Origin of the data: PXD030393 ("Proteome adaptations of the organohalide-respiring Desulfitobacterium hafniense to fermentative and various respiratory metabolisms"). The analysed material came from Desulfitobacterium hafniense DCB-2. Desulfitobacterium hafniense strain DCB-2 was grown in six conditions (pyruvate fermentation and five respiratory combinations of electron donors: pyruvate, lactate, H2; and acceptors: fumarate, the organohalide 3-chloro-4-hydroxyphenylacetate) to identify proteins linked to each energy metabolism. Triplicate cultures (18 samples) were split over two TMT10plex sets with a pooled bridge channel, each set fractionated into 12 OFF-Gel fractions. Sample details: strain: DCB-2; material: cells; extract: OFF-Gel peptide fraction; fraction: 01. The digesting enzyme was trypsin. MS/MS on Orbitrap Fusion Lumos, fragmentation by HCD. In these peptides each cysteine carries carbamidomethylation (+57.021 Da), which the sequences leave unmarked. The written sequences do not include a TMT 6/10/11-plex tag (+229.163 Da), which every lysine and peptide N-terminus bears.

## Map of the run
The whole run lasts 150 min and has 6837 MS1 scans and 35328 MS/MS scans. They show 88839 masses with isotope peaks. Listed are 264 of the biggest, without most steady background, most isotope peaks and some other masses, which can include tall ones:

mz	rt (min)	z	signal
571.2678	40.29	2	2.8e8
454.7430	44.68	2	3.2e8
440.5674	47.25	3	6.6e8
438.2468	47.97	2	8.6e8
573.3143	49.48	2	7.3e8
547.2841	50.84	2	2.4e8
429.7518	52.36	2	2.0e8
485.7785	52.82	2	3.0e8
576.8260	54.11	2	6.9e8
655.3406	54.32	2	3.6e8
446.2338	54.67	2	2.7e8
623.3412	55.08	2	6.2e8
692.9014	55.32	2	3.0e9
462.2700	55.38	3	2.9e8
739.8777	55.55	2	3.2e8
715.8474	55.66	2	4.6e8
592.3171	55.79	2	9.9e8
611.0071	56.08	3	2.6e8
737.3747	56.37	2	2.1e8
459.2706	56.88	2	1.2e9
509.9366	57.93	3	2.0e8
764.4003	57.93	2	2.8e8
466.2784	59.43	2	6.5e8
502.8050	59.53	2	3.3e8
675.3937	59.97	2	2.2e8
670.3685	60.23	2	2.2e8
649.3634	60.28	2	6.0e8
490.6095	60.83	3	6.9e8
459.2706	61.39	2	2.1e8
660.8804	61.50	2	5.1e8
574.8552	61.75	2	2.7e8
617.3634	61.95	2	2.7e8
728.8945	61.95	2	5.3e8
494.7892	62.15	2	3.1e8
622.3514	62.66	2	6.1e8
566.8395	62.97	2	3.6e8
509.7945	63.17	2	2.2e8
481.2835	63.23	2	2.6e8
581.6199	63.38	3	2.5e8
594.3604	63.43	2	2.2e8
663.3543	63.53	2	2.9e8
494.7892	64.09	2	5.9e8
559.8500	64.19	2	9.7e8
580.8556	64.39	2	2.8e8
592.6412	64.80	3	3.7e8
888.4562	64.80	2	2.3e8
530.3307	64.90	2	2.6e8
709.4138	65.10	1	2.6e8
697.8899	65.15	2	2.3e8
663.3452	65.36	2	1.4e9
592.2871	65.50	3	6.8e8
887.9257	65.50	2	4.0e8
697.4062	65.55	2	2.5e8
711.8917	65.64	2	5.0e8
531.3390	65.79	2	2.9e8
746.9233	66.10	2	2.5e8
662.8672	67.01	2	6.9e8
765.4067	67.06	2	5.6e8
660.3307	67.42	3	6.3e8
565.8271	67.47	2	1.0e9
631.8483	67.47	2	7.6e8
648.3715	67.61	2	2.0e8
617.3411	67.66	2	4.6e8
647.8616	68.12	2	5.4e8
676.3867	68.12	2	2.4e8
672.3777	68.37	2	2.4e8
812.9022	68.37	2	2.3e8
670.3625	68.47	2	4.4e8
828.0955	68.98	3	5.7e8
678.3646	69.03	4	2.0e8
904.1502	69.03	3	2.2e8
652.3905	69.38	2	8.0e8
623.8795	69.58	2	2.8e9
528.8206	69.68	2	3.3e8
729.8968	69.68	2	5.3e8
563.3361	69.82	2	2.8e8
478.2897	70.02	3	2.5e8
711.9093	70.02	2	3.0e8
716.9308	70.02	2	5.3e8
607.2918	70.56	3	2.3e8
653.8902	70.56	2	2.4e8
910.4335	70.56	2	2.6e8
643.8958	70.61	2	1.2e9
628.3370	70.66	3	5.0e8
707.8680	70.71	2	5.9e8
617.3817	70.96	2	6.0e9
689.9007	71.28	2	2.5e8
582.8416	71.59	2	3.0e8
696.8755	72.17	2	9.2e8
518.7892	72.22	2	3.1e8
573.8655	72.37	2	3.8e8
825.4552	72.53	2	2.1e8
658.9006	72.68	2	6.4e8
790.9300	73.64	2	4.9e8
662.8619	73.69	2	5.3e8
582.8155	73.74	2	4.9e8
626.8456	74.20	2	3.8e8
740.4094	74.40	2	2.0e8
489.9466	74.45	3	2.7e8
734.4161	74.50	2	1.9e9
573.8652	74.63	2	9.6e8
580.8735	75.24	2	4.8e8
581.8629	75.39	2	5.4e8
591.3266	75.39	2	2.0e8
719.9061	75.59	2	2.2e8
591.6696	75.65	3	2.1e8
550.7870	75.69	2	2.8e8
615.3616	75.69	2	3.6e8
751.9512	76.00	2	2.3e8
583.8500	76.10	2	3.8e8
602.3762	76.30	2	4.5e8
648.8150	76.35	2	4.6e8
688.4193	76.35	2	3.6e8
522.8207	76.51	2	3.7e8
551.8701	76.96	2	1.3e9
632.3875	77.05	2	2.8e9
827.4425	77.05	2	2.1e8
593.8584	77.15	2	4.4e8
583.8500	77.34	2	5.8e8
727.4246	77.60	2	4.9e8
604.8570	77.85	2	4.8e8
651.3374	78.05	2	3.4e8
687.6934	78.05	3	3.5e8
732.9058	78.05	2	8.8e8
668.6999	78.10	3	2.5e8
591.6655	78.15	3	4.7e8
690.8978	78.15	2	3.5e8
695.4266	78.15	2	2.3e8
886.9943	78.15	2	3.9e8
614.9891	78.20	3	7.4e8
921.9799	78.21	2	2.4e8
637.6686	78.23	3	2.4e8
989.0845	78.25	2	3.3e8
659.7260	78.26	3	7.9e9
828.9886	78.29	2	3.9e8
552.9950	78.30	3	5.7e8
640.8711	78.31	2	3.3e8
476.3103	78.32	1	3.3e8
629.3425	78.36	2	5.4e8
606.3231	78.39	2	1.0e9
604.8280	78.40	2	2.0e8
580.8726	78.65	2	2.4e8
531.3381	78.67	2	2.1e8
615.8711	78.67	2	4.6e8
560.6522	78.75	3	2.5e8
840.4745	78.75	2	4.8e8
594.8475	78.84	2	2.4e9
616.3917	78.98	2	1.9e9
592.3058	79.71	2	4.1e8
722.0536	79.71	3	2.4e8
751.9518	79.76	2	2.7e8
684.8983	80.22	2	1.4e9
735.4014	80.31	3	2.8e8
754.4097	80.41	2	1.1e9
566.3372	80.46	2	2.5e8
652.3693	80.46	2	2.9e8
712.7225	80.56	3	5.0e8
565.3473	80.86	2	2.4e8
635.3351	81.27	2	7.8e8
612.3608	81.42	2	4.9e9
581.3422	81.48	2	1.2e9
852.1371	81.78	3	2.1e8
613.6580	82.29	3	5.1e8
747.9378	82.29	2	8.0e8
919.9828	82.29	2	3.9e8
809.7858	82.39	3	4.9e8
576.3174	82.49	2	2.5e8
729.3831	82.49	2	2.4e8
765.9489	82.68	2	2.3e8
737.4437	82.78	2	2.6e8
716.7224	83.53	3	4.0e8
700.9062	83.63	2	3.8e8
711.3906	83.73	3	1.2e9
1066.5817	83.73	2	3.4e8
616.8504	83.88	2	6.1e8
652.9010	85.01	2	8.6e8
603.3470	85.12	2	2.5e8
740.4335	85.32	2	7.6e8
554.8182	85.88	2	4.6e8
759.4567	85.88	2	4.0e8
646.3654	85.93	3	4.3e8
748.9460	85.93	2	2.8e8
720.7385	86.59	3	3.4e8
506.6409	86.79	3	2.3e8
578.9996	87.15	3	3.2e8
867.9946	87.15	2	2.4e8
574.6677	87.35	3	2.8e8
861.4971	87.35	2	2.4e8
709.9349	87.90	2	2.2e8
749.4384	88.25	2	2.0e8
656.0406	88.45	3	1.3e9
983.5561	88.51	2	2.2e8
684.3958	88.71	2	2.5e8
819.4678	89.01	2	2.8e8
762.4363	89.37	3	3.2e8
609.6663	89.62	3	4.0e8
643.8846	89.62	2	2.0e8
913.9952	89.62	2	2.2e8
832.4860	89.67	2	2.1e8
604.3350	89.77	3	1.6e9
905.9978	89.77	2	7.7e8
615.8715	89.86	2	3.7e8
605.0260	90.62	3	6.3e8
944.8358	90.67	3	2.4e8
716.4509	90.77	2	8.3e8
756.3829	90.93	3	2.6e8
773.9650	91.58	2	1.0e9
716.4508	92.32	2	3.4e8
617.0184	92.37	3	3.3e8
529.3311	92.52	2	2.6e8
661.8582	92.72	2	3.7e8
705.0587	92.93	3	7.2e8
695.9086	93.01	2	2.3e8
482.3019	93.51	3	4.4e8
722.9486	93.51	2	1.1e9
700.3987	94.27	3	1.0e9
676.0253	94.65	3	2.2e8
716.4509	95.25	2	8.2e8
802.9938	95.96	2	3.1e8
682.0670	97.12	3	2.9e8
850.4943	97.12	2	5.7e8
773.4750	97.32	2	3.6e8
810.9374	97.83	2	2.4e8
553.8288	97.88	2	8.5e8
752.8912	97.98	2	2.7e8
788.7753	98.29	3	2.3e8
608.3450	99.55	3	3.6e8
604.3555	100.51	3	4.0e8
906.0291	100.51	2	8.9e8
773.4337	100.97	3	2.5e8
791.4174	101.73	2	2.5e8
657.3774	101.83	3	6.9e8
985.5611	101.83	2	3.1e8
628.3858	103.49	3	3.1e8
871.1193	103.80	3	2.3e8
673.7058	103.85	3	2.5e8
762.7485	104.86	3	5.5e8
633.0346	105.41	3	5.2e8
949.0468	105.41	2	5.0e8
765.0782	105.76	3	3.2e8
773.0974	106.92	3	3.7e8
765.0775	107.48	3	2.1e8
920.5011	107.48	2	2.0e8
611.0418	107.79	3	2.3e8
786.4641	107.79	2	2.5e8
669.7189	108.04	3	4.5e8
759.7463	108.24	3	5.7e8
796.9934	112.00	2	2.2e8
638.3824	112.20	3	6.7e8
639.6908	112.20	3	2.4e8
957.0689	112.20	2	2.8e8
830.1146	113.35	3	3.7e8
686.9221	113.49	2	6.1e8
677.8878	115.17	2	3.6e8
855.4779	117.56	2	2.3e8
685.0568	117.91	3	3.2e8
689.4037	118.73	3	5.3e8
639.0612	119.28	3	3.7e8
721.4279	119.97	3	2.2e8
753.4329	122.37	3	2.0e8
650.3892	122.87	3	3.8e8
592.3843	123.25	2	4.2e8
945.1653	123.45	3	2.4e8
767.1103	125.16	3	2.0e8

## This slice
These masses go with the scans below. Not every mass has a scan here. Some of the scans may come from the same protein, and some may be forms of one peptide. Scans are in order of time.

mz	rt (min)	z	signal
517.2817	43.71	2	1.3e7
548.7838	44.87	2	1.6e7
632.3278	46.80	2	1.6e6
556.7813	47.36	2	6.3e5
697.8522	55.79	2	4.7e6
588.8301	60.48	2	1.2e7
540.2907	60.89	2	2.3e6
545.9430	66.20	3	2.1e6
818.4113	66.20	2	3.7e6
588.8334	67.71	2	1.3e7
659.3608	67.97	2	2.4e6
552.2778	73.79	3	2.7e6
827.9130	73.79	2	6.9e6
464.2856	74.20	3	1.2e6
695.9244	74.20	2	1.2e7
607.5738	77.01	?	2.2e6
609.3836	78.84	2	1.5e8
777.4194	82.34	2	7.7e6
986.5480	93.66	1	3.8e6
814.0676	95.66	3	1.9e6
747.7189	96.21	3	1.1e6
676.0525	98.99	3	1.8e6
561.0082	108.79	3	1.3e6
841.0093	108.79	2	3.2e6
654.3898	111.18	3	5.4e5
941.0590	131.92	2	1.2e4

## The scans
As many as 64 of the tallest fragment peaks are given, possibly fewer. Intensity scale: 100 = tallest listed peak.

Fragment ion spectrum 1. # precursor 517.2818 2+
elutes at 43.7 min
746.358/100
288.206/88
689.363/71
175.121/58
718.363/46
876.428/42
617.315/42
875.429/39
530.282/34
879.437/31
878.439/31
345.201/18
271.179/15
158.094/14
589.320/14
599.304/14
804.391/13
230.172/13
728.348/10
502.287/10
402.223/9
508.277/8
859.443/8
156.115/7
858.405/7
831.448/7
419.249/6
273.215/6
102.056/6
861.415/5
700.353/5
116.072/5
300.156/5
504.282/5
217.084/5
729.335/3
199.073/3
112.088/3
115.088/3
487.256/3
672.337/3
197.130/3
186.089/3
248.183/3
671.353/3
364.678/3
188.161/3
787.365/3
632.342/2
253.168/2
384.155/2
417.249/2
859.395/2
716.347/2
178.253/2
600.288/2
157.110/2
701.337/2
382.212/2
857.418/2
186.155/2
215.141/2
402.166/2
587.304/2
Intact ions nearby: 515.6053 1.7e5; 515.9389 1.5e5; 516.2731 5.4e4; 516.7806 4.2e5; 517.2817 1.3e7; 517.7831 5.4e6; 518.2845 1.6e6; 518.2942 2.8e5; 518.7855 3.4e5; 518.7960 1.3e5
Peaks accounted for: 175.121 = y1 +R; 288.206 = y2 +I; 417.249 = y3 +E; 504.282 = y4 +S; 632.342 = y5 +Q; 689.363 = y6 +G; 345.201 = b1 +D; 402.223 = b2 +G; 530.282 = b3 +Q; 617.315 = b4 +S; 746.358 = b5 +E; 859.443 = b6 +I; 157.110 = y1-H2O; 158.094 = y1-NH3; 271.179 = y2-NH3; 487.256 = y4-NH3; 671.353 = y6-H2O; 672.337 = y6-NH3; 599.304 = b4-H2O; 600.288 = b4-NH3; 728.348 = b5-H2O; 729.335 = b5-NH3; 502.287 = a3; 589.320 = a4; 718.363 = a5; 831.448 = a6; 508.277 = precursor-H2O²⁺; 186.089 = internal GQ; 199.073 = internal SE-H2O; 217.084 = internal SE; 402.166 = internal GQSE; 102.056 = immonium E; 112.088 = immonium R-NH3; 230.172 = tag ion
Ranking:
- DGQSEIR, probability 0.99

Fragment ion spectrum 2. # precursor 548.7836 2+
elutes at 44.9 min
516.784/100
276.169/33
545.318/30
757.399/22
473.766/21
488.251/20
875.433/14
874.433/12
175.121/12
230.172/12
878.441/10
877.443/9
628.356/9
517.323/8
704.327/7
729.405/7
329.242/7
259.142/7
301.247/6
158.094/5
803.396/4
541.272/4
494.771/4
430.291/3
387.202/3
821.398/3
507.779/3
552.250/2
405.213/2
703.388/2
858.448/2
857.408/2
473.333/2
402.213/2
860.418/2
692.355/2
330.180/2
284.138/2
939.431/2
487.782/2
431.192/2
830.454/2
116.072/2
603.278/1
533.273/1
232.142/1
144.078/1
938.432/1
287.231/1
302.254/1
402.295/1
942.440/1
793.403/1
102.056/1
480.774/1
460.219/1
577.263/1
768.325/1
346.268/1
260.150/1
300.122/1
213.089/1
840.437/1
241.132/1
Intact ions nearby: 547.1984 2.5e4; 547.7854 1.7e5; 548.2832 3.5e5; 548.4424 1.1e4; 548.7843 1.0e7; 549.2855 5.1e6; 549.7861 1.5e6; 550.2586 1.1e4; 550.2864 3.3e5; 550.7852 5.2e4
Peaks accounted for: 175.121 = y1 +R; 276.169 = y2 +T; 405.213 = y3 +E; 552.250 = y4 +M(+15.99); 768.325 = y6 +TD; 329.242 = b1 +V; 430.291 = b2 +T; 545.318 = b3 +D; 692.355 = b4 +M(+15.99); 821.398 = b5 +E; 158.094 = y1-NH3; 259.142 = y2-NH3; 387.202 = y3-H2O; 488.251 = y4-CH4SO; 603.278 = y5-CH4SO; 704.327 = y6-CH4SO; 628.356 = b4-CH4SO; 757.399 = b5-CH4SO; 803.396 = b5-H2O; 858.448 = b6-CH4SO; 301.247 = a1; 402.295 = a2; 517.323 = a3; 793.403 = a5; 516.784 = precursor-CH4SO²⁺; 102.056 = immonium E; 230.172 = tag ion
Ranking:
- VTDM(+15.99)ETR, probability 0.99

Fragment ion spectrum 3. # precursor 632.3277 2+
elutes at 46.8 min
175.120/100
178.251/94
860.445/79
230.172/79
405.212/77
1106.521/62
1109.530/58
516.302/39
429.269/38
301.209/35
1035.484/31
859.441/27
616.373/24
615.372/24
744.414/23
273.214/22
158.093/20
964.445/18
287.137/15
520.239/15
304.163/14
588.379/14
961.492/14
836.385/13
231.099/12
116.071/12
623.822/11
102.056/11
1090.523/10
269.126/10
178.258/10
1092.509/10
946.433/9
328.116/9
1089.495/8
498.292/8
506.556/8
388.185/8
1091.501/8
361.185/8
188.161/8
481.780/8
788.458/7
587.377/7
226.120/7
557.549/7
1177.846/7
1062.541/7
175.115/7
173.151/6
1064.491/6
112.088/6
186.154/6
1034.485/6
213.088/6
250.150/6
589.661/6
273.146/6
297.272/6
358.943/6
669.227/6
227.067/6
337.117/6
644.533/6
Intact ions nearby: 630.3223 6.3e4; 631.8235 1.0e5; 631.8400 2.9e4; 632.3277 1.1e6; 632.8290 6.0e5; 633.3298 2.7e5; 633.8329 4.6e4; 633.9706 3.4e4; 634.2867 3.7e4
Peaks accounted for: 175.120 = y1 +R; 304.163 = y2 +E; 405.212 = y3 +T; 520.239 = y4 +D; 301.209 = b1 +A; 429.269 = b2 +Q; 516.302 = b3 +S; 615.372 = b4 +V; 744.414 = b5 +E; 859.441 = b6 +D; 158.093 = y1-NH3; 287.137 = y2-NH3; 388.185 = y3-NH3; 498.292 = b3-H2O; 273.214 = a1; 587.377 = a4; 102.056 = immonium E; 112.088 = immonium R-NH3; 230.172 = tag ion
Ranking:
- AQSVEDTER, probability 0.99

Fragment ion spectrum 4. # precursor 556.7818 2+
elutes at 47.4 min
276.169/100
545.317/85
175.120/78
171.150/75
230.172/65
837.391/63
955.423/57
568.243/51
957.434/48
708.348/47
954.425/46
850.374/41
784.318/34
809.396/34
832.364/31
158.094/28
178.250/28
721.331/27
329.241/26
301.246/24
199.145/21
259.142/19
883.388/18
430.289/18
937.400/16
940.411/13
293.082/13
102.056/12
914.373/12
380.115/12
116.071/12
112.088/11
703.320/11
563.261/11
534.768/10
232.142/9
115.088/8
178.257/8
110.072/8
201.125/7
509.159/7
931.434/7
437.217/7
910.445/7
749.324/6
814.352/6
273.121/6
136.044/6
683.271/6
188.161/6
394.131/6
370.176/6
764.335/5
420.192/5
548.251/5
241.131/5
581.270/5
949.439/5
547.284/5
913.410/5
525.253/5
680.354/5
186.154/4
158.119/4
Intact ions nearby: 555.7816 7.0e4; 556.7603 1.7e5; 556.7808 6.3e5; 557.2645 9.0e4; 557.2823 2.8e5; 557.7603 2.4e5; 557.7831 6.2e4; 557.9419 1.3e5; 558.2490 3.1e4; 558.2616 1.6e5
Against scan 2, the neutral mass is about 16.00 Da heavier. Shared peaks include scan 2's b1, b2, b3, y1 and y2. Moved by the same mass: scan 2's b4 to 708.348, b5 to 837.391, y4 to 568.243, y6 to 784.318.
Peaks accounted for: 175.120 = y1 +R; 276.169 = y2 +T; 568.243 = y4 +M(+31.99)E; 683.271 = y5 +D; 784.318 = y6 +T; 329.241 = b1 +V; 430.289 = b2 +T; 545.317 = b3 +D; 708.348 = b4 +M(+31.99); 837.391 = b5 +E; 158.094 = y1-NH3; 259.142 = y2-NH3; 301.246 = a1; 680.354 = a4; 809.396 = a5; 293.082 = internal M(+31.99)E; 380.115 = internal TDM(+31.99); 394.131 = internal M(+31.99)ET; 509.159 = internal TDM(+31.99)E; 102.056 = immonium E; 112.088 = immonium R-NH3; 230.172 = tag ion
Ranking:
- VTDM(+31.99)ETR, probability 0.90

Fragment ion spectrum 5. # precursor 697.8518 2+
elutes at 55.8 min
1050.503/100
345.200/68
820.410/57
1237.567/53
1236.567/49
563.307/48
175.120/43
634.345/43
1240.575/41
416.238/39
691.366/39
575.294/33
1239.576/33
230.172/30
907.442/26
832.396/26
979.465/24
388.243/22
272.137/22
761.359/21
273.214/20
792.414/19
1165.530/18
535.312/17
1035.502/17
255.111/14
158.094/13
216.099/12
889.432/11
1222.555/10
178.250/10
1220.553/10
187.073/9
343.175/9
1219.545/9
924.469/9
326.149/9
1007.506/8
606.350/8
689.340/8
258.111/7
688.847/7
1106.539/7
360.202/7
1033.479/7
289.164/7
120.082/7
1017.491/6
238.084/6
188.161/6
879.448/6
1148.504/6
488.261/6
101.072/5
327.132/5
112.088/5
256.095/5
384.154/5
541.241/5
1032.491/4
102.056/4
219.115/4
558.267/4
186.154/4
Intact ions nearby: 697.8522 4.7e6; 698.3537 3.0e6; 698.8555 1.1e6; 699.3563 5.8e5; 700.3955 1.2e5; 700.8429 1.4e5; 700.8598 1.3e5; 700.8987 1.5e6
Peaks accounted for: 175.120 = y1 +R; 289.164 = y2 +N; 360.202 = y3 +A; 488.261 = y4 +Q; 575.294 = y5 +S; 761.359 = y7 +GE; 832.396 = y8 +A; 979.465 = y9 +F; 1050.503 = y10 +A; 345.200 = b1 +D; 416.238 = b2 +A; 563.307 = b3 +F; 634.345 = b4 +A; 691.366 = b5 +G; 820.410 = b6 +E; 907.442 = b7 +S; 1035.502 = b8 +Q; 1106.539 = b9 +A; 158.094 = y1-NH3; 272.137 = y2-NH3; 343.175 = y3-NH3; 558.267 = y5-NH3; 1032.491 = y10-H2O; 1033.479 = y10-NH3; 889.432 = b7-H2O; 1017.491 = b8-H2O; 388.243 = a2; 535.312 = a3; 606.350 = a4; 792.414 = a6; 879.448 = a7; 1007.506 = a8; 688.847 = precursor-H2O²⁺; 689.340 = precursor-NH3²⁺; 187.073 = internal GE; 216.099 = internal SQ; 219.115 = internal AF; 258.111 = internal AGE; 101.072 = immonium Q; 102.056 = immonium E; 112.088 = immonium R-NH3; 120.082 = immonium F; 230.172 = tag ion
Ranking:
- DAFAGESQANR, probability 0.99

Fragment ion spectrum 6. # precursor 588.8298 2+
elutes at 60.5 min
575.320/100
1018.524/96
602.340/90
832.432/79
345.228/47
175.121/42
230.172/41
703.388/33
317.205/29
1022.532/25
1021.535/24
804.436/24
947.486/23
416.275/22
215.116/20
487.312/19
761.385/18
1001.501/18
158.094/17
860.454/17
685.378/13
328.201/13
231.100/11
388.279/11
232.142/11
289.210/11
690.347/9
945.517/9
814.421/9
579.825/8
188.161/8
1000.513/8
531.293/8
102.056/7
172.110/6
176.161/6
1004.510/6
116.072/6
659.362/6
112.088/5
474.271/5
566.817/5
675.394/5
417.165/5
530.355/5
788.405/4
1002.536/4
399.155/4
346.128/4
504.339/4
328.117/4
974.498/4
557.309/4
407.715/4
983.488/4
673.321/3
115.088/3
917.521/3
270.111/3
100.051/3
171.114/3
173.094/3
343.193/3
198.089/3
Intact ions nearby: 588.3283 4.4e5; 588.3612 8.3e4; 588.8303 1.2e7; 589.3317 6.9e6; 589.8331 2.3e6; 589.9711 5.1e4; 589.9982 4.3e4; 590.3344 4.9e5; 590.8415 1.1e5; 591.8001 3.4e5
Peaks accounted for: 175.121 = y1 +R; 232.142 = y2 +G; 345.228 = y3 +I; 474.271 = y4 +E; 575.320 = y5 +T; 690.347 = y6 +D; 761.385 = y7 +A; 860.454 = y8 +V; 317.205 = b1 +S; 416.275 = b2 +V; 487.312 = b3 +A; 602.340 = b4 +D; 703.388 = b5 +T; 832.432 = b6 +E; 945.517 = b7 +I; 1002.536 = b8 +G; 158.094 = y1-NH3; 215.116 = y2-NH3; 328.201 = y3-NH3; 557.309 = y5-H2O; 673.321 = y6-NH3; 685.378 = b5-H2O; 814.421 = b6-H2O; 289.210 = a1; 388.279 = a2; 675.394 = a5; 804.436 = a6; 917.521 = a7; 579.825 = precursor-H2O²⁺; 171.114 = internal VA; 231.100 = internal TE; 328.117 = internal DTE-H2O; 346.128 = internal DTE; 417.165 = internal ADTE; 102.056 = immonium E; 112.088 = immonium R-NH3; 230.172 = tag ion
Ranking:
- SVADTEIGR, probability 0.99

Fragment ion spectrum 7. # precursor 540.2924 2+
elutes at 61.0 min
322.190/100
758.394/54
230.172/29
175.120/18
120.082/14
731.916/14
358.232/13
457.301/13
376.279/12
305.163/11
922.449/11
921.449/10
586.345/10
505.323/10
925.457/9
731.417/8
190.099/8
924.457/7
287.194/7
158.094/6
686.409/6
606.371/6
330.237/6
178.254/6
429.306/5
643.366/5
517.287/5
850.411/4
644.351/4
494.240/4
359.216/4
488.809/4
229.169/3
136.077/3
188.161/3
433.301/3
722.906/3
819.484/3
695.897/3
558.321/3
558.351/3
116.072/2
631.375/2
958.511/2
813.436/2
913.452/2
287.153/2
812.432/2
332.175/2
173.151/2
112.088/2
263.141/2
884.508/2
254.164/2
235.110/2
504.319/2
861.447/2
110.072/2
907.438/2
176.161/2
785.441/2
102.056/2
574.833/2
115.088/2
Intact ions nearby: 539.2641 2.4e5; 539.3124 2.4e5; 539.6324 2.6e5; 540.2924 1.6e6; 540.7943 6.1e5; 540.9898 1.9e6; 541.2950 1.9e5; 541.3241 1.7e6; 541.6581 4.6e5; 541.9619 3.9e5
Peaks accounted for: 175.120 = y1 +R; 322.190 = y2 +F; 494.240 = y4 +GD; 287.194 = b1 +G; 358.232 = b2 +A; 457.301 = b3 +V; 586.345 = b4 +E; 643.366 = b5 +G; 758.394 = b6 +D; 158.094 = y1-NH3; 305.163 = y2-NH3; 330.237 = a2; 429.306 = a3; 558.351 = a4; 102.056 = immonium E; 112.088 = immonium R-NH3; 120.082 = immonium F; 230.172 = tag ion
Ranking:
- GAVEGDFR, probability 0.99

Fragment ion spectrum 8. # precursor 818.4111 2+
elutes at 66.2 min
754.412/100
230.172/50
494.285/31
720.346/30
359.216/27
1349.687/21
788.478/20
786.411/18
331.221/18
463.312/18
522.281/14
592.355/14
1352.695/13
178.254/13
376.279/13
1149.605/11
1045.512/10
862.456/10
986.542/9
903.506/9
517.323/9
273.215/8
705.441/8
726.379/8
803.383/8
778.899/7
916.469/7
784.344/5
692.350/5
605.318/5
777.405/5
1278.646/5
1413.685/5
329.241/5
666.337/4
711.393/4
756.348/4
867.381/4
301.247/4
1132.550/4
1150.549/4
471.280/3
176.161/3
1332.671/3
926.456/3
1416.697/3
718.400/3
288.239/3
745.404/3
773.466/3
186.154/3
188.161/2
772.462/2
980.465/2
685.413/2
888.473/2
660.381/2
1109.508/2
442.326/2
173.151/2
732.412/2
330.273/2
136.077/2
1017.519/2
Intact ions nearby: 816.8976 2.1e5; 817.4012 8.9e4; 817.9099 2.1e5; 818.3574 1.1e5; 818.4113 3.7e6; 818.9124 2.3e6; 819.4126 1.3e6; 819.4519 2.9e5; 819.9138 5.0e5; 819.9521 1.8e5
Peaks accounted for: 376.279 = y1 +K; 463.312 = y2 +S; 592.355 = y3 +E; 705.441 = y4 +I; 359.216 = b1 +E; 522.281 = b2 +Y; 784.344 = b4 +M(+15.99)D; 788.478 = y5-CH4SO; 903.506 = y6-CH4SO; 605.318 = b3-CH4SO; 720.346 = b4-CH4SO; 867.381 = b5-CH4SO; 980.465 = b6-CH4SO; 1109.508 = b7-CH4SO; 331.221 = a1; 494.285 = a2; 756.348 = a4; 786.411 = precursor-CH4SO²⁺; 136.077 = immonium Y; 230.172 = tag ion
Ranking:
- EYM(+15.99)DM(+15.99)IESK, probability 0.99

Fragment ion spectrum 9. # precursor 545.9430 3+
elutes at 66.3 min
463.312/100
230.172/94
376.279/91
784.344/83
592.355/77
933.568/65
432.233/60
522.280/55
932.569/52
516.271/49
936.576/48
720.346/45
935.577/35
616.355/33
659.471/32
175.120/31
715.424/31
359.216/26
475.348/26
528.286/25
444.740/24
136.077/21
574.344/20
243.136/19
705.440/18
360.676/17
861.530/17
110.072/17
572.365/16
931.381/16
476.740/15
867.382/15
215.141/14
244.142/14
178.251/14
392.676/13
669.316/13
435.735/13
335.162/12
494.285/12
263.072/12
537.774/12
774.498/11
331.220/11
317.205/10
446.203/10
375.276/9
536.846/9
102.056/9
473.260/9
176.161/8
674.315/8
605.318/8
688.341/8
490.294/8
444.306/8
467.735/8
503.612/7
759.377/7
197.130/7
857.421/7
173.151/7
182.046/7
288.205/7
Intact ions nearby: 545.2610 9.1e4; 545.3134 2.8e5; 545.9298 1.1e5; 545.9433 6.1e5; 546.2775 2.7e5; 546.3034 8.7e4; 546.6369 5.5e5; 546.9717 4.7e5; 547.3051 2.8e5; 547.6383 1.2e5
The same neutral mass as scan 8, at another charge and at about the same time. The peaks in common include scan 8's b1, b2, b4, y1, y2, y3 and y4.
Peaks accounted for: 376.279 = y1 +K; 463.312 = y2 +S; 592.355 = y3 +E; 705.440 = y4 +I; 359.216 = b1 +E; 522.280 = b2 +Y; 669.316 = b3 +M(+15.99); 784.344 = b4 +D; 931.381 = b5 +M(+15.99); 574.344 = y3-H2O; 605.318 = b3-CH4SO; 720.346 = b4-CH4SO; 867.382 = b5-CH4SO; 331.220 = a1; 494.285 = a2; 102.056 = immonium E; 136.077 = immonium Y; 230.172 = tag ion
Ranking:
- EYM(+15.99)DM(+15.99)IESK, probability 0.99

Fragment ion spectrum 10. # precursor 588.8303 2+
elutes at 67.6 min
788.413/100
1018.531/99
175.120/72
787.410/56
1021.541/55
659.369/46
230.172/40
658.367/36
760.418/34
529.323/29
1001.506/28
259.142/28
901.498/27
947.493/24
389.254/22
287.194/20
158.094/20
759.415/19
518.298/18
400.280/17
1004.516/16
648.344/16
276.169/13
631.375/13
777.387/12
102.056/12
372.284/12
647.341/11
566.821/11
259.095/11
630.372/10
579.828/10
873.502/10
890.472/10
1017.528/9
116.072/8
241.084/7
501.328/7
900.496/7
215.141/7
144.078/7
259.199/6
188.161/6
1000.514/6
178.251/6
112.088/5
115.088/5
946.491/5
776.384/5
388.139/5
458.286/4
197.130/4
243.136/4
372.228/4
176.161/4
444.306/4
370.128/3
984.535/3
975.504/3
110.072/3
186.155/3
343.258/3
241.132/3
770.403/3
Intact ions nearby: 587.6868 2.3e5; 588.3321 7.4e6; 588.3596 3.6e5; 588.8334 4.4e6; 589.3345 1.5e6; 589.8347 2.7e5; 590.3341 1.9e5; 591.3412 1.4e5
Peaks accounted for: 175.120 = y1 +R; 276.169 = y2 +T; 389.254 = y3 +I; 518.298 = y4 +E; 647.341 = y5 +E; 776.384 = y6 +E; 287.194 = b1 +G; 400.280 = b2 +I; 529.323 = b3 +E; 658.367 = b4 +E; 787.410 = b5 +E; 900.496 = b6 +I; 158.094 = y1-NH3; 259.142 = y2-NH3; 372.228 = y3-NH3; 259.199 = a1; 372.284 = a2; 501.328 = a3; 630.372 = a4; 759.415 = a5; 370.128 = internal EEE-H2O; 388.139 = internal EEE; 102.056 = immonium E; 112.088 = immonium R-NH3; 230.172 = tag ion; 631.375 = a4 M+1; 648.344 = y5 M+1; 659.369 = b4 M+1; 760.418 = a5 M+1; 777.387 = y6 M+1; 788.413 = b5 M+1; 901.498 = b6 M+1
Ranking:
- GIEEEITR isolated at M+1, probability 0.90
- DLNSLETR, probability 0.05

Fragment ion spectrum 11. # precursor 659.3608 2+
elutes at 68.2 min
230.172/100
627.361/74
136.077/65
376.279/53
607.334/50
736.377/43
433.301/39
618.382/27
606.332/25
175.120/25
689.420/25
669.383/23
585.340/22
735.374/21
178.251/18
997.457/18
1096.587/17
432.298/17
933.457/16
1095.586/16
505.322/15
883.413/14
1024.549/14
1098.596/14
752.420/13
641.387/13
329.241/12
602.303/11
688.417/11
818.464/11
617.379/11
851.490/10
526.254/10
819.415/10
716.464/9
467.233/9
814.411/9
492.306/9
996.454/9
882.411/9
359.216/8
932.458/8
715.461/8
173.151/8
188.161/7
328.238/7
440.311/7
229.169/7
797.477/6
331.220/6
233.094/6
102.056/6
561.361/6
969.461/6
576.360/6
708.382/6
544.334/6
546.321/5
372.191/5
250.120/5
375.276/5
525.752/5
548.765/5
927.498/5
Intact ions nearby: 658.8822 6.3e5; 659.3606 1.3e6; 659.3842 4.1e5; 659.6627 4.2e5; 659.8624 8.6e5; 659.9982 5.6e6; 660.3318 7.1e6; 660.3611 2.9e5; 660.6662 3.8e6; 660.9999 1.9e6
Peaks accounted for: 175.120 = y1 +R; 440.311 = b2 +PL; 669.383 = b5 +GGD; 585.340 = y5-CH4SO; 814.411 = y8-CH4SO; 102.056 = immonium E; 230.172 = tag ion
Ranking:
- PLGGDM(+15.99)VVER, probability 0.35

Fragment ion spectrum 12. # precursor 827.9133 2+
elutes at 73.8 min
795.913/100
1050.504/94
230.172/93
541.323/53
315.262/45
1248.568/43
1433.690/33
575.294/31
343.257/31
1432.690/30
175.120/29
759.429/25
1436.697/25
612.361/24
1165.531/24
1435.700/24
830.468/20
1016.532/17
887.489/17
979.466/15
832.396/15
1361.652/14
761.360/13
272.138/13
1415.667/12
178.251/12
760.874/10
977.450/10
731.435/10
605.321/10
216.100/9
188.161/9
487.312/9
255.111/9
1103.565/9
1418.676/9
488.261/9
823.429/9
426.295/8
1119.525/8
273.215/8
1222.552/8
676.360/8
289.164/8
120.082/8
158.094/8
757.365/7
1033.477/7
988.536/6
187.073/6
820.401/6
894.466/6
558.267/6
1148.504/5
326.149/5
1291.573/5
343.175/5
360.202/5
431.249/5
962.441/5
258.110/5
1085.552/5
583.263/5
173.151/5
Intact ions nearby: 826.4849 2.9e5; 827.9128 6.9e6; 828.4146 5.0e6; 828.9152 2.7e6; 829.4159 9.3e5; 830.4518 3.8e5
Against scan 5, the neutral mass is about 260.12 Da heavier. Recurring here: that scan's y2, y3, y4, y5, y7, y8, y9 and y10. Moved by the same mass: scan 5's b1 to 605.321 (b3 here), b2 to 676.360 (b4 here), b3 to 823.429 (b5 here), b4 to 894.466 (b6 here).
Peaks accounted for: 175.120 = y1 +R; 289.164 = y2 +N; 360.202 = y3 +A; 488.261 = y4 +Q; 575.294 = y5 +S; 761.360 = y7 +GE; 832.396 = y8 +A; 979.466 = y9 +F; 1050.504 = y10 +A; 1165.531 = y11 +D; 343.257 = b1 +L; 605.321 = b3 +M(+15.99)D; 676.360 = b4 +A; 823.429 = b5 +F; 894.466 = b6 +A; 158.094 = y1-NH3; 272.138 = y2-NH3; 343.175 = y3-NH3; 558.267 = y5-NH3; 962.441 = y9-NH3; 1033.477 = y10-NH3; 1148.504 = y11-NH3; 1248.568 = y12-CH4SO; 426.295 = b2-CH4SO; 541.323 = b3-CH4SO; 612.361 = b4-CH4SO; 759.429 = b5-CH4SO; 830.468 = b6-CH4SO; 887.489 = b7-CH4SO; 1016.532 = b8-CH4SO; 1103.565 = b9-CH4SO; 315.262 = a1; 795.913 = precursor-CH4SO²⁺; 258.110 = internal AGE; 120.082 = immonium F; 230.172 = tag ion
Ranking:
- LM(+15.99)DAFAGESQANR, probability 0.99

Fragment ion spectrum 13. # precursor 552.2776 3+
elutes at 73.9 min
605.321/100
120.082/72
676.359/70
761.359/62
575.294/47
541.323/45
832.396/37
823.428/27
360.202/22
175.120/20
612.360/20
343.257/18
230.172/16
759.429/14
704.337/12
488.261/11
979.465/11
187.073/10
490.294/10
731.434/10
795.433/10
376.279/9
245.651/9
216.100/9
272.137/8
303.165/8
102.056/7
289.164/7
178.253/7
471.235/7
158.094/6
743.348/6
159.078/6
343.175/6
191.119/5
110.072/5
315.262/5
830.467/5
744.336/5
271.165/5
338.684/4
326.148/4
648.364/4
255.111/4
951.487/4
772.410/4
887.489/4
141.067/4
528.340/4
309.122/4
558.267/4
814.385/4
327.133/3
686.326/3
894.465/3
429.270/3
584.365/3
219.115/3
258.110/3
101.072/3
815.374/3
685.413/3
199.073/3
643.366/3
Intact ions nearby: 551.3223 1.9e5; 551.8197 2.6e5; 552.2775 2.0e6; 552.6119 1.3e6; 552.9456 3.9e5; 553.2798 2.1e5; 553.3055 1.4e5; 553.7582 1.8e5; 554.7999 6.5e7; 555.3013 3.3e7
Same neutral mass as scan 12, in a different charge state and at about the same time. Shared peaks include that scan's y1, y2, y3, y4, y5, y7, y8 and y9.
Peaks accounted for: 175.120 = y1 +R; 289.164 = y2 +N; 360.202 = y3 +A; 488.261 = y4 +Q; 575.294 = y5 +S; 704.337 = y6 +E; 761.359 = y7 +G; 832.396 = y8 +A; 979.465 = y9 +F; 343.257 = b1 +L; 490.294 = b2 +M(+15.99); 605.321 = b3 +D; 676.359 = b4 +A; 823.428 = b5 +F; 894.465 = b6 +A; 951.487 = b7 +G; 158.094 = y1-NH3; 272.137 = y2-NH3; 343.175 = y3-NH3; 471.235 = y4-NH3; 558.267 = y5-NH3; 686.326 = y6-H2O; 743.348 = y7-H2O; 744.336 = y7-NH3; 814.385 = y8-H2O; 815.374 = y8-NH3; 541.323 = b3-CH4SO; 612.360 = b4-CH4SO; 759.429 = b5-CH4SO; 830.467 = b6-CH4SO; 887.489 = b7-CH4SO; 315.262 = a1; 648.364 = a4; 795.433 = a5; 159.078 = internal DA-CO; 187.073 = internal DA; 191.119 = internal AF-CO; 216.100 = internal SQ; 219.115 = internal AF; 258.110 = internal AGE; 101.072 = immonium Q; 102.056 = immonium E; 120.082 = immonium F; 230.172 = tag ion
Ranking:
- LM(+15.99)DAFAGESQANR, probability 0.99

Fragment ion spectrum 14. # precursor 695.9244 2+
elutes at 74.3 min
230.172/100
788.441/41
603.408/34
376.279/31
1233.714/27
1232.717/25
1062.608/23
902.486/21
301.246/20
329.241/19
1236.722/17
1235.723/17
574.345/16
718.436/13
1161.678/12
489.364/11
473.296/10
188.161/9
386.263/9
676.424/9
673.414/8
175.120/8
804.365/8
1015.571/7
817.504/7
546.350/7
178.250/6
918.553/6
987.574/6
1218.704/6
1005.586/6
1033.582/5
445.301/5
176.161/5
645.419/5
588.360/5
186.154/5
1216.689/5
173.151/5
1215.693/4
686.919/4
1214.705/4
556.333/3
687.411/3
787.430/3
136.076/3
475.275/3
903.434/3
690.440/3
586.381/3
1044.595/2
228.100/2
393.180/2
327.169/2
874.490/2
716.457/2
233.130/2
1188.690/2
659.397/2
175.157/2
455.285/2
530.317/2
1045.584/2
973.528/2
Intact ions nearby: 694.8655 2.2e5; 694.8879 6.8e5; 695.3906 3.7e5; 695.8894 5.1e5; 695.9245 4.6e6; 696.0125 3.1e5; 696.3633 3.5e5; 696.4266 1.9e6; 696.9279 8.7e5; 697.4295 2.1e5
Peaks accounted for: 376.279 = y1 +K; 489.364 = y2 +L; 603.408 = y3 +N; 718.436 = y4 +D; 817.504 = y5 +V; 918.553 = y6 +T; 1005.586 = y7 +S; 1062.608 = y8 +G; 329.241 = b1 +V; 386.263 = b2 +G; 473.296 = b3 +S; 574.345 = b4 +T; 673.414 = b5 +V; 788.441 = b6 +D; 902.486 = b7 +N; 1015.571 = b8 +L; 586.381 = y3-NH3; 987.574 = y7-H2O; 1044.595 = y8-H2O; 1045.584 = y8-NH3; 455.285 = b3-H2O; 556.333 = b4-H2O; 301.246 = a1; 445.301 = a3; 546.350 = a4; 645.419 = a5; 874.490 = a7; 686.919 = precursor-H2O²⁺; 687.411 = precursor-NH3²⁺; 230.172 = tag ion
Ranking:
- VGSTVDNLK, probability 0.99

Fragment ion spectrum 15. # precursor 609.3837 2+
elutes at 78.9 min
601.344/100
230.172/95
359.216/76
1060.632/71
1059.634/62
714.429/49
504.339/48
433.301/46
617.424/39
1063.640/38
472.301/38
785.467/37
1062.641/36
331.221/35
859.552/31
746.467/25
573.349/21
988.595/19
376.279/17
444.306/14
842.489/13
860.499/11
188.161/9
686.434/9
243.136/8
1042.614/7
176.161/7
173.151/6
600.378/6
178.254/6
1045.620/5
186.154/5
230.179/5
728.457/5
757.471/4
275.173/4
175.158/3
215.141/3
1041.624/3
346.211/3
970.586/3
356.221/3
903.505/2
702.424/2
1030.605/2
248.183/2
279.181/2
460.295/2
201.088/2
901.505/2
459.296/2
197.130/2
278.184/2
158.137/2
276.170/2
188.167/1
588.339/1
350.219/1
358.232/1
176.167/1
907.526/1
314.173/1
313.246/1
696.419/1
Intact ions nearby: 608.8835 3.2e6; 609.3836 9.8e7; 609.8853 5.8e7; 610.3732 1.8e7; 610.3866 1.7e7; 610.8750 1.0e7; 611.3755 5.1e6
Peaks accounted for: 376.279 = y1 +K; 433.301 = y2 +G; 504.339 = y3 +A; 617.424 = y4 +L; 746.467 = y5 +E; 859.552 = y6 +L; 359.216 = b1 +E; 472.301 = b2 +L; 601.344 = b3 +E; 714.429 = b4 +L; 785.467 = b5 +A; 842.489 = b6 +G; 728.457 = y5-H2O; 696.419 = b4-H2O; 331.221 = a1; 444.306 = a2; 573.349 = a3; 686.434 = a4; 757.471 = a5; 600.378 = precursor-H2O²⁺; 215.141 = internal LE-CO; 243.136 = internal LE; 314.173 = internal ELA; 356.221 = internal LEL; 230.172 = tag ion
Ranking:
- ELELAGK, probability 0.99

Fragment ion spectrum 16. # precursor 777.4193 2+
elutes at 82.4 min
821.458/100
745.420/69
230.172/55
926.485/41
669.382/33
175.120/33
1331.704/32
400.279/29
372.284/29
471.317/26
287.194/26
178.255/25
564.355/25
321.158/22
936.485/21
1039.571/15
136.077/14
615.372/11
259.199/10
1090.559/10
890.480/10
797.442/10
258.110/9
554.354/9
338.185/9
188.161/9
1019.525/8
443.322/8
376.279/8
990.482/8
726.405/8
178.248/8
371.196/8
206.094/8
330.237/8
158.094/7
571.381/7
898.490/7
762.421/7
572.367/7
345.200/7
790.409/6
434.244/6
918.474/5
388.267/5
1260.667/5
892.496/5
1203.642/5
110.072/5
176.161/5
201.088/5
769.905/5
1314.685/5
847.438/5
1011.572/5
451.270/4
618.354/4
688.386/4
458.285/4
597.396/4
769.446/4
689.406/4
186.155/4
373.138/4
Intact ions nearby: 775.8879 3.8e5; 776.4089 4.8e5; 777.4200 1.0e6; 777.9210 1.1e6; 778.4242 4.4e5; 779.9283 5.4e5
Peaks accounted for: 175.120 = y1 +R; 338.185 = y2 +Y; 451.270 = y3 +I; 564.355 = y4 +I; 821.458 = y7 +GAE; 936.485 = y8 +N(+0.98); 287.194 = b1 +G; 400.279 = b2 +L; 471.317 = b3 +A; 618.354 = b4 +M(+15.99); 790.409 = b6 +N(+0.98)G; 990.482 = b8 +AE; 158.094 = y1-NH3; 321.158 = y2-NH3; 434.244 = y3-NH3; 918.474 = y8-H2O; 1019.525 = y9-CH4SO; 1090.559 = y10-CH4SO; 1203.642 = y11-CH4SO; 554.354 = b4-CH4SO; 669.382 = b5-CH4SO; 726.405 = b6-CH4SO; 797.442 = b7-CH4SO; 926.485 = b8-CH4SO; 1039.571 = b9-CH4SO; 259.199 = a1; 372.284 = a2; 443.322 = a3; 745.420 = precursor-CH4SO²⁺; 201.088 = internal AE; 258.110 = internal GAE; 371.196 = internal GAEI; 373.138 = internal N(+0.98)GAE; 136.077 = immonium Y; 230.172 = tag ion
Ranking:
- GLAM(+15.99)N(+0.98)GAEIIYR, probability 0.99

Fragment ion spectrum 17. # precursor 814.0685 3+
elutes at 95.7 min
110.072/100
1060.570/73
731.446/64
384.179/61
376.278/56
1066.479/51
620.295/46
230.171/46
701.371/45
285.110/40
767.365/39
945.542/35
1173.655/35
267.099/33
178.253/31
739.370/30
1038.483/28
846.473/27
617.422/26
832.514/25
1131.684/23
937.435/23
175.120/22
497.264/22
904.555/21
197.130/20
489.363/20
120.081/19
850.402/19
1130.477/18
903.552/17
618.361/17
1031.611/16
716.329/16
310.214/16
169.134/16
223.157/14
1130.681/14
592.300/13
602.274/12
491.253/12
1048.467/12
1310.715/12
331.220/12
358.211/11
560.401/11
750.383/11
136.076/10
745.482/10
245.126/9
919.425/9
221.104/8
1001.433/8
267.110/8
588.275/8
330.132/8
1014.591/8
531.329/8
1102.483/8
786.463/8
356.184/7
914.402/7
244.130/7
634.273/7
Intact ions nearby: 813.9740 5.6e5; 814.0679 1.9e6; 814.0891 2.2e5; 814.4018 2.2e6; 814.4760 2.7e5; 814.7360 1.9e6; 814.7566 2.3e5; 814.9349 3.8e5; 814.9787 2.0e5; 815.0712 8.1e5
Peaks accounted for: 175.120 = y1 +R; 531.329 = y5; 618.361 = y6 +S; 731.446 = y7 +I; 846.473 = y8 +D; 945.542 = y9 +V; 1060.570 = y10 +D; 1173.655 = y11 +I; 1310.715 = y12 +H; 331.220 = b1 +T; 491.253 = b2 +C; 620.295 = b3 +E; 767.365 = b4 +F; 914.402 = b5 +M(+15.99); 1001.433 = b6 +S; 1130.477 = b7 +E; 634.273 = b8²⁺ +H; 245.126 = y2-NH3; 358.211 = y3-NH3; 850.402 = b5-CH4SO; 937.435 = b6-CH4SO; 1066.479 = b7-CH4SO; 592.300 = a3; 739.370 = a4; 1102.483 = a7; 244.130 = internal SGV; 267.110 = internal EH; 330.132 = internal DVD; 110.072 = immonium H; 120.081 = immonium F; 230.171 = tag ion
Ranking:
- TCEFM(+15.99)SEHIDVDISGVLSR, probability 0.99

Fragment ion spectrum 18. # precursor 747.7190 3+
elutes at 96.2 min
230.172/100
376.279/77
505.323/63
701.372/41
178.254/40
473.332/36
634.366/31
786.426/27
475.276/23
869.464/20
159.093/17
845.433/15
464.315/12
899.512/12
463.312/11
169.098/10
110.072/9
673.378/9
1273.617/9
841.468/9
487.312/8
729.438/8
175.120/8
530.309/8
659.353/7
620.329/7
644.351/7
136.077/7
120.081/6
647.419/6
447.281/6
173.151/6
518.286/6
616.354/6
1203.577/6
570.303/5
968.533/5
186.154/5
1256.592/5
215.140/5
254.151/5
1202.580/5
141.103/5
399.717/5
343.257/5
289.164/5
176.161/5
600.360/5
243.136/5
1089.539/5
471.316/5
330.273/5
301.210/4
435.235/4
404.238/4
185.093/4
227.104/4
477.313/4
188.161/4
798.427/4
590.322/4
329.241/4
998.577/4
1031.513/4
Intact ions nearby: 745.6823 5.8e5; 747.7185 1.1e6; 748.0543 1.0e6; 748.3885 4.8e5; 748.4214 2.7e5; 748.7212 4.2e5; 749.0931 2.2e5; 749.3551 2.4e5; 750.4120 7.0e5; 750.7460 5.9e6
Peaks accounted for: 175.120 = y1 +R; 289.164 = y2 +N; 530.309 = y4 +LQ; 659.353 = y5 +E; 845.433 = y6 +W; 1031.513 = y7 +W; 1202.580 = y9 +NG; 1273.617 = y10 +A; 404.238 = b2 +SS; 475.276 = b3 +A; 701.372 = b5 +PE; 798.427 = b6 +P; 869.464 = b7 +A; 968.533 = b8 +V; 1256.592 = y10-NH3; 447.281 = a3; 673.378 = a5; 841.468 = a7; 159.093 = immonium W; 230.172 = tag ion; 1203.577 = y9 M+1
Ranking:
- SSAPEPAVANGWWELQNR, probability 0.99

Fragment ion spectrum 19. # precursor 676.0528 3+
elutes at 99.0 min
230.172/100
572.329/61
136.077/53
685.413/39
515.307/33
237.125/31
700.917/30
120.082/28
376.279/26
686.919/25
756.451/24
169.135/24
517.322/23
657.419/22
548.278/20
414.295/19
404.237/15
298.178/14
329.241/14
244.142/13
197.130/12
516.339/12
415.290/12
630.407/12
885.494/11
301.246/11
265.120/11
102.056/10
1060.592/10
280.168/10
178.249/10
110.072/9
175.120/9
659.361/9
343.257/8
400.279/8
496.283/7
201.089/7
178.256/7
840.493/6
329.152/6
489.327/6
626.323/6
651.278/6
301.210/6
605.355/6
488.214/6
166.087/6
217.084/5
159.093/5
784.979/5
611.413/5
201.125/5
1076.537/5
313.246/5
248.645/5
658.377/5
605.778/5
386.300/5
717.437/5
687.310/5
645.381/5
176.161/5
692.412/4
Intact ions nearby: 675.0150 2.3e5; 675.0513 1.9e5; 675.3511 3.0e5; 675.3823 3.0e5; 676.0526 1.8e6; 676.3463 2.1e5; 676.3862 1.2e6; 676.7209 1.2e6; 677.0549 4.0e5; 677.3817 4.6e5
Peaks accounted for: 166.087 = y1 +F; 329.152 = y2 +Y; 626.323 = y5 +PVT; 329.241 = b1 +V; 400.279 = b2 +A; 515.307 = b3 +D; 572.329 = b4 +G; 685.413 = b5 +I; 756.451 = b6 +A; 885.494 = b7 +E; 700.917 = b10²⁺ +TGK; 840.493 = b13-H2O²⁺; 301.246 = a1; 657.419 = a5; 280.168 = internal PVT-H2O; 298.178 = internal PVT; 516.339 = internal TGK; 611.413 = internal GKPV; 645.381 = internal ETGK; 102.056 = immonium E; 120.082 = immonium F; 136.077 = immonium Y; 230.172 = tag ion
Ranking:
- VADGIAETGKPVTYF, probability 0.99

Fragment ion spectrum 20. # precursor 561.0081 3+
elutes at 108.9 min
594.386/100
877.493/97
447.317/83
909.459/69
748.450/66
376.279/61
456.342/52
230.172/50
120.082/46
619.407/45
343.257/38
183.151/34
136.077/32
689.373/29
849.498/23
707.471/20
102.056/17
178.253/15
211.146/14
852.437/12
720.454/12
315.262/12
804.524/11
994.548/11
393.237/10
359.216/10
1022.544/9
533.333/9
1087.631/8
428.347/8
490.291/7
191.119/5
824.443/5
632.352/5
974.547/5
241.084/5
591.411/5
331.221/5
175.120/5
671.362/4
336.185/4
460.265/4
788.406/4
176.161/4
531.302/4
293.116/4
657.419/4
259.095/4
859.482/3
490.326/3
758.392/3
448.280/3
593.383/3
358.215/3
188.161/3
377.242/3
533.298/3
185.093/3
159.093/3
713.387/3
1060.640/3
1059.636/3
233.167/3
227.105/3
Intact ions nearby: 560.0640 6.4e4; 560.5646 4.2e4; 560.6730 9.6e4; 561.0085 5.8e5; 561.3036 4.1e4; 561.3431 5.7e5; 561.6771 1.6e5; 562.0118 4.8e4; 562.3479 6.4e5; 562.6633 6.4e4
Peaks accounted for: 376.279 = y1 +K; 447.317 = y2 +A; 594.386 = y3 +F; 707.471 = y4 +L; 804.524 = y5 +P; 343.257 = b1 +L; 456.342 = b2 +I; 619.407 = b3 +Y; 748.450 = b4 +E; 877.493 = b5 +E; 974.547 = b6 +P; 1087.631 = b7 +L; 859.482 = b5-H2O; 315.262 = a1; 428.347 = a2; 591.411 = a3; 720.454 = a4; 849.498 = a5; 1059.636 = a7; 183.151 = internal PL-CO; 211.146 = internal PL; 227.105 = internal EP; 241.084 = internal EE-H2O; 259.095 = internal EE; 293.116 = internal YE; 358.215 = internal PLF; 102.056 = immonium E; 120.082 = immonium F; 136.077 = immonium Y; 230.172 = tag ion; 1060.640 = a7 M+1
Ranking:
- LIYEEPLFAK, probability 0.99

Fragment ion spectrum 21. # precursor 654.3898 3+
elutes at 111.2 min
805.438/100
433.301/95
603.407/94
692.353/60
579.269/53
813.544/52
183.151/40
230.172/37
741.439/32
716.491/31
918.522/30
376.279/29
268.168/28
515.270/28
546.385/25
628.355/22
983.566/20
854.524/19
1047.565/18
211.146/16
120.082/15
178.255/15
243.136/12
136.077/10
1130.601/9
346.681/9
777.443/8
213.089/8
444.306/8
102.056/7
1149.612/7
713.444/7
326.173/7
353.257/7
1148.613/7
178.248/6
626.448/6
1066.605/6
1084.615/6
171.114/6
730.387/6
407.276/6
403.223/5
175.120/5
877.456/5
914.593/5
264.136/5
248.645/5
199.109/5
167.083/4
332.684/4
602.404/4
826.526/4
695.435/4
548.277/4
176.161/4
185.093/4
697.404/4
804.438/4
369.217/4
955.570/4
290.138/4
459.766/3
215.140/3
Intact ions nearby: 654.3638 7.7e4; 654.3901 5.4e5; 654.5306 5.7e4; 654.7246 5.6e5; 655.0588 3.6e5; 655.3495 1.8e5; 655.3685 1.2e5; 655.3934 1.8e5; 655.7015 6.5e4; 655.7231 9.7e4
Peaks accounted for: 376.279 = y1 +K; 433.301 = y2 +G; 546.385 = y3 +I; 603.407 = y4 +G; 716.491 = y5 +L; 813.544 = y6 +P; 407.276 = y6²⁺; 914.593 = y7 +T; 579.269 = b3 +SM(+15.99)D; 692.353 = b4 +L; 805.438 = b5 +L; 918.522 = b6 +L; 1047.565 = b7 +E; 1148.613 = b8 +T; 515.270 = b3-CH4SO; 628.355 = b4-CH4SO; 741.439 = b5-CH4SO; 854.524 = b6-CH4SO; 983.566 = b7-CH4SO; 1084.615 = b8-CH4SO; 1130.601 = b8-H2O; 777.443 = a5; 171.114 = internal LG; 183.151 = internal PL-CO; 199.109 = internal TP; 211.146 = internal PL; 215.140 = internal LE-CO; 243.136 = internal LE; 268.168 = internal PLG; 369.217 = internal TPLG; 102.056 = immonium E; 230.172 = tag ion; 1149.612 = b8 M+1
Ranking:
- SM(+15.99)DLLLETPLGIGK, probability 0.99

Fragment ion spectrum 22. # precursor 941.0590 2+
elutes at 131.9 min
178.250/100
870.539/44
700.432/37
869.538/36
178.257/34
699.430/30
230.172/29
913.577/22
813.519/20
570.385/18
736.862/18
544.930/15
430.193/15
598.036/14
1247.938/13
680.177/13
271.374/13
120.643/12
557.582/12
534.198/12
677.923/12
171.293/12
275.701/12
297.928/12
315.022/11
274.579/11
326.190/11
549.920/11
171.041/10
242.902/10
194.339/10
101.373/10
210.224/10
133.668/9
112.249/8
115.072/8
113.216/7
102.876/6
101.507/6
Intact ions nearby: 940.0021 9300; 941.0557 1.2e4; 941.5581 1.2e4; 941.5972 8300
Peaks accounted for: none made
Ranking: unknown

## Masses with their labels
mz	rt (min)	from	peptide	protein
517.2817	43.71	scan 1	DGQSEIR	pfkA
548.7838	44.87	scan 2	VTDM(+15.99)ETR	pfkA
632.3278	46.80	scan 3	AQSVEDTER	Transcriptional regulator, CdaR (B8FUW6)
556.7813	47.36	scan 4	VTDM(+31.99)ETR	pfkA
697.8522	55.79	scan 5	DAFAGESQANR	Rubrerythrin (B8FT92)
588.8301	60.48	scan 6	SVADTEIGR	Nitrilase/cyanide hydratase and apolipoprotein N-acyltransferase (B8G0V2)
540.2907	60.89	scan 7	GAVEGDFR	pfkA
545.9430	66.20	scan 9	EYM(+15.99)DM(+15.99)IESK	Altronate dehydratase (B8FVM1)
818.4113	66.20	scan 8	EYM(+15.99)DM(+15.99)IESK	Altronate dehydratase (B8FVM1)
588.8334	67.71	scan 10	GIEEEITR isolated at M+1	mutS2
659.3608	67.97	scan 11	PLGGDM(+15.99)VVER (only a guess)	pfkA, if the peptide is right
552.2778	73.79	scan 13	LM(+15.99)DAFAGESQANR	Rubrerythrin (B8FT92)
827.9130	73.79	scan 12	LM(+15.99)DAFAGESQANR	Rubrerythrin (B8FT92)
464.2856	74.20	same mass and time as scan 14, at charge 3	VGSTVDNLK	Rubrerythrin (B8FT92)
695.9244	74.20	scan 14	VGSTVDNLK	Rubrerythrin (B8FT92)
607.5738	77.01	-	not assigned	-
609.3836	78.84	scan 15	ELELAGK	Rubrerythrin (B8FT92)
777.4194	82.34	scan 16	GLAM(+15.99)N(+0.98)GAEIIYR	Nitrilase/cyanide hydratase and apolipoprotein N-acyltransferase (B8G0V2)
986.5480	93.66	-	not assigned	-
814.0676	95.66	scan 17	TCEFM(+15.99)SEHIDVDISGVLSR	Altronate dehydratase (B8FVM1)
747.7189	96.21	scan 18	SSAPEPAVANGWWELQNR	Nitrilase/cyanide hydratase and apolipoprotein N-acyltransferase (B8G0V2)
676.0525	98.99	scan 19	VADGIAETGKPVTYF	Altronate dehydratase (B8FVM1)
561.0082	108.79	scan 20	LIYEEPLFAK	Nitrilase/cyanide hydratase and apolipoprotein N-acyltransferase (B8G0V2)
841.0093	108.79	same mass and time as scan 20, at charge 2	LIYEEPLFAK	Nitrilase/cyanide hydratase and apolipoprotein N-acyltransferase (B8G0V2)
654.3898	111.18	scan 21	SM(+15.99)DLLLETPLGIGK	Transcriptional regulator, CdaR (B8FUW6)
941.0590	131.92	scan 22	not assigned	-

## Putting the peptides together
- Scans 1, 2, 4 and 7: 3 peptides of ATP-dependent 6-phosphofructokinase (pfkA, B8FUE2). These scans cover residues 10-16, 57-64 and 285-291 of its 373 residues. Scan 11 may belong here too.
- Scans 3 and 21: 2 peptides of Transcriptional regulator, CdaR (Dhaf_0545, B8FUW6). These scans cover residues 202-215 and 272-280 of its 547 residues.
- Scans 5, 12, 13, 14 and 15: 4 peptides of Rubrerythrin (Dhaf_2295, B8FT92). These scans cover residues 10-22 and 57-72 of its 164 residues.
- Scans 6, 16, 18 and 20: 4 peptides of Nitrilase/cyanide hydratase and apolipoprotein N-acyltransferase (Dhaf_0304, B8G0V2). These scans cover residues 165-173, 190-219 and 308-317 of its 356 residues.
- Scans 8, 9, 17 and 19: 3 peptides of Altronate dehydratase (Dhaf_4418, B8FVM1). These scans cover residues 92-106, 213-221 and 323-341 of its 384 residues.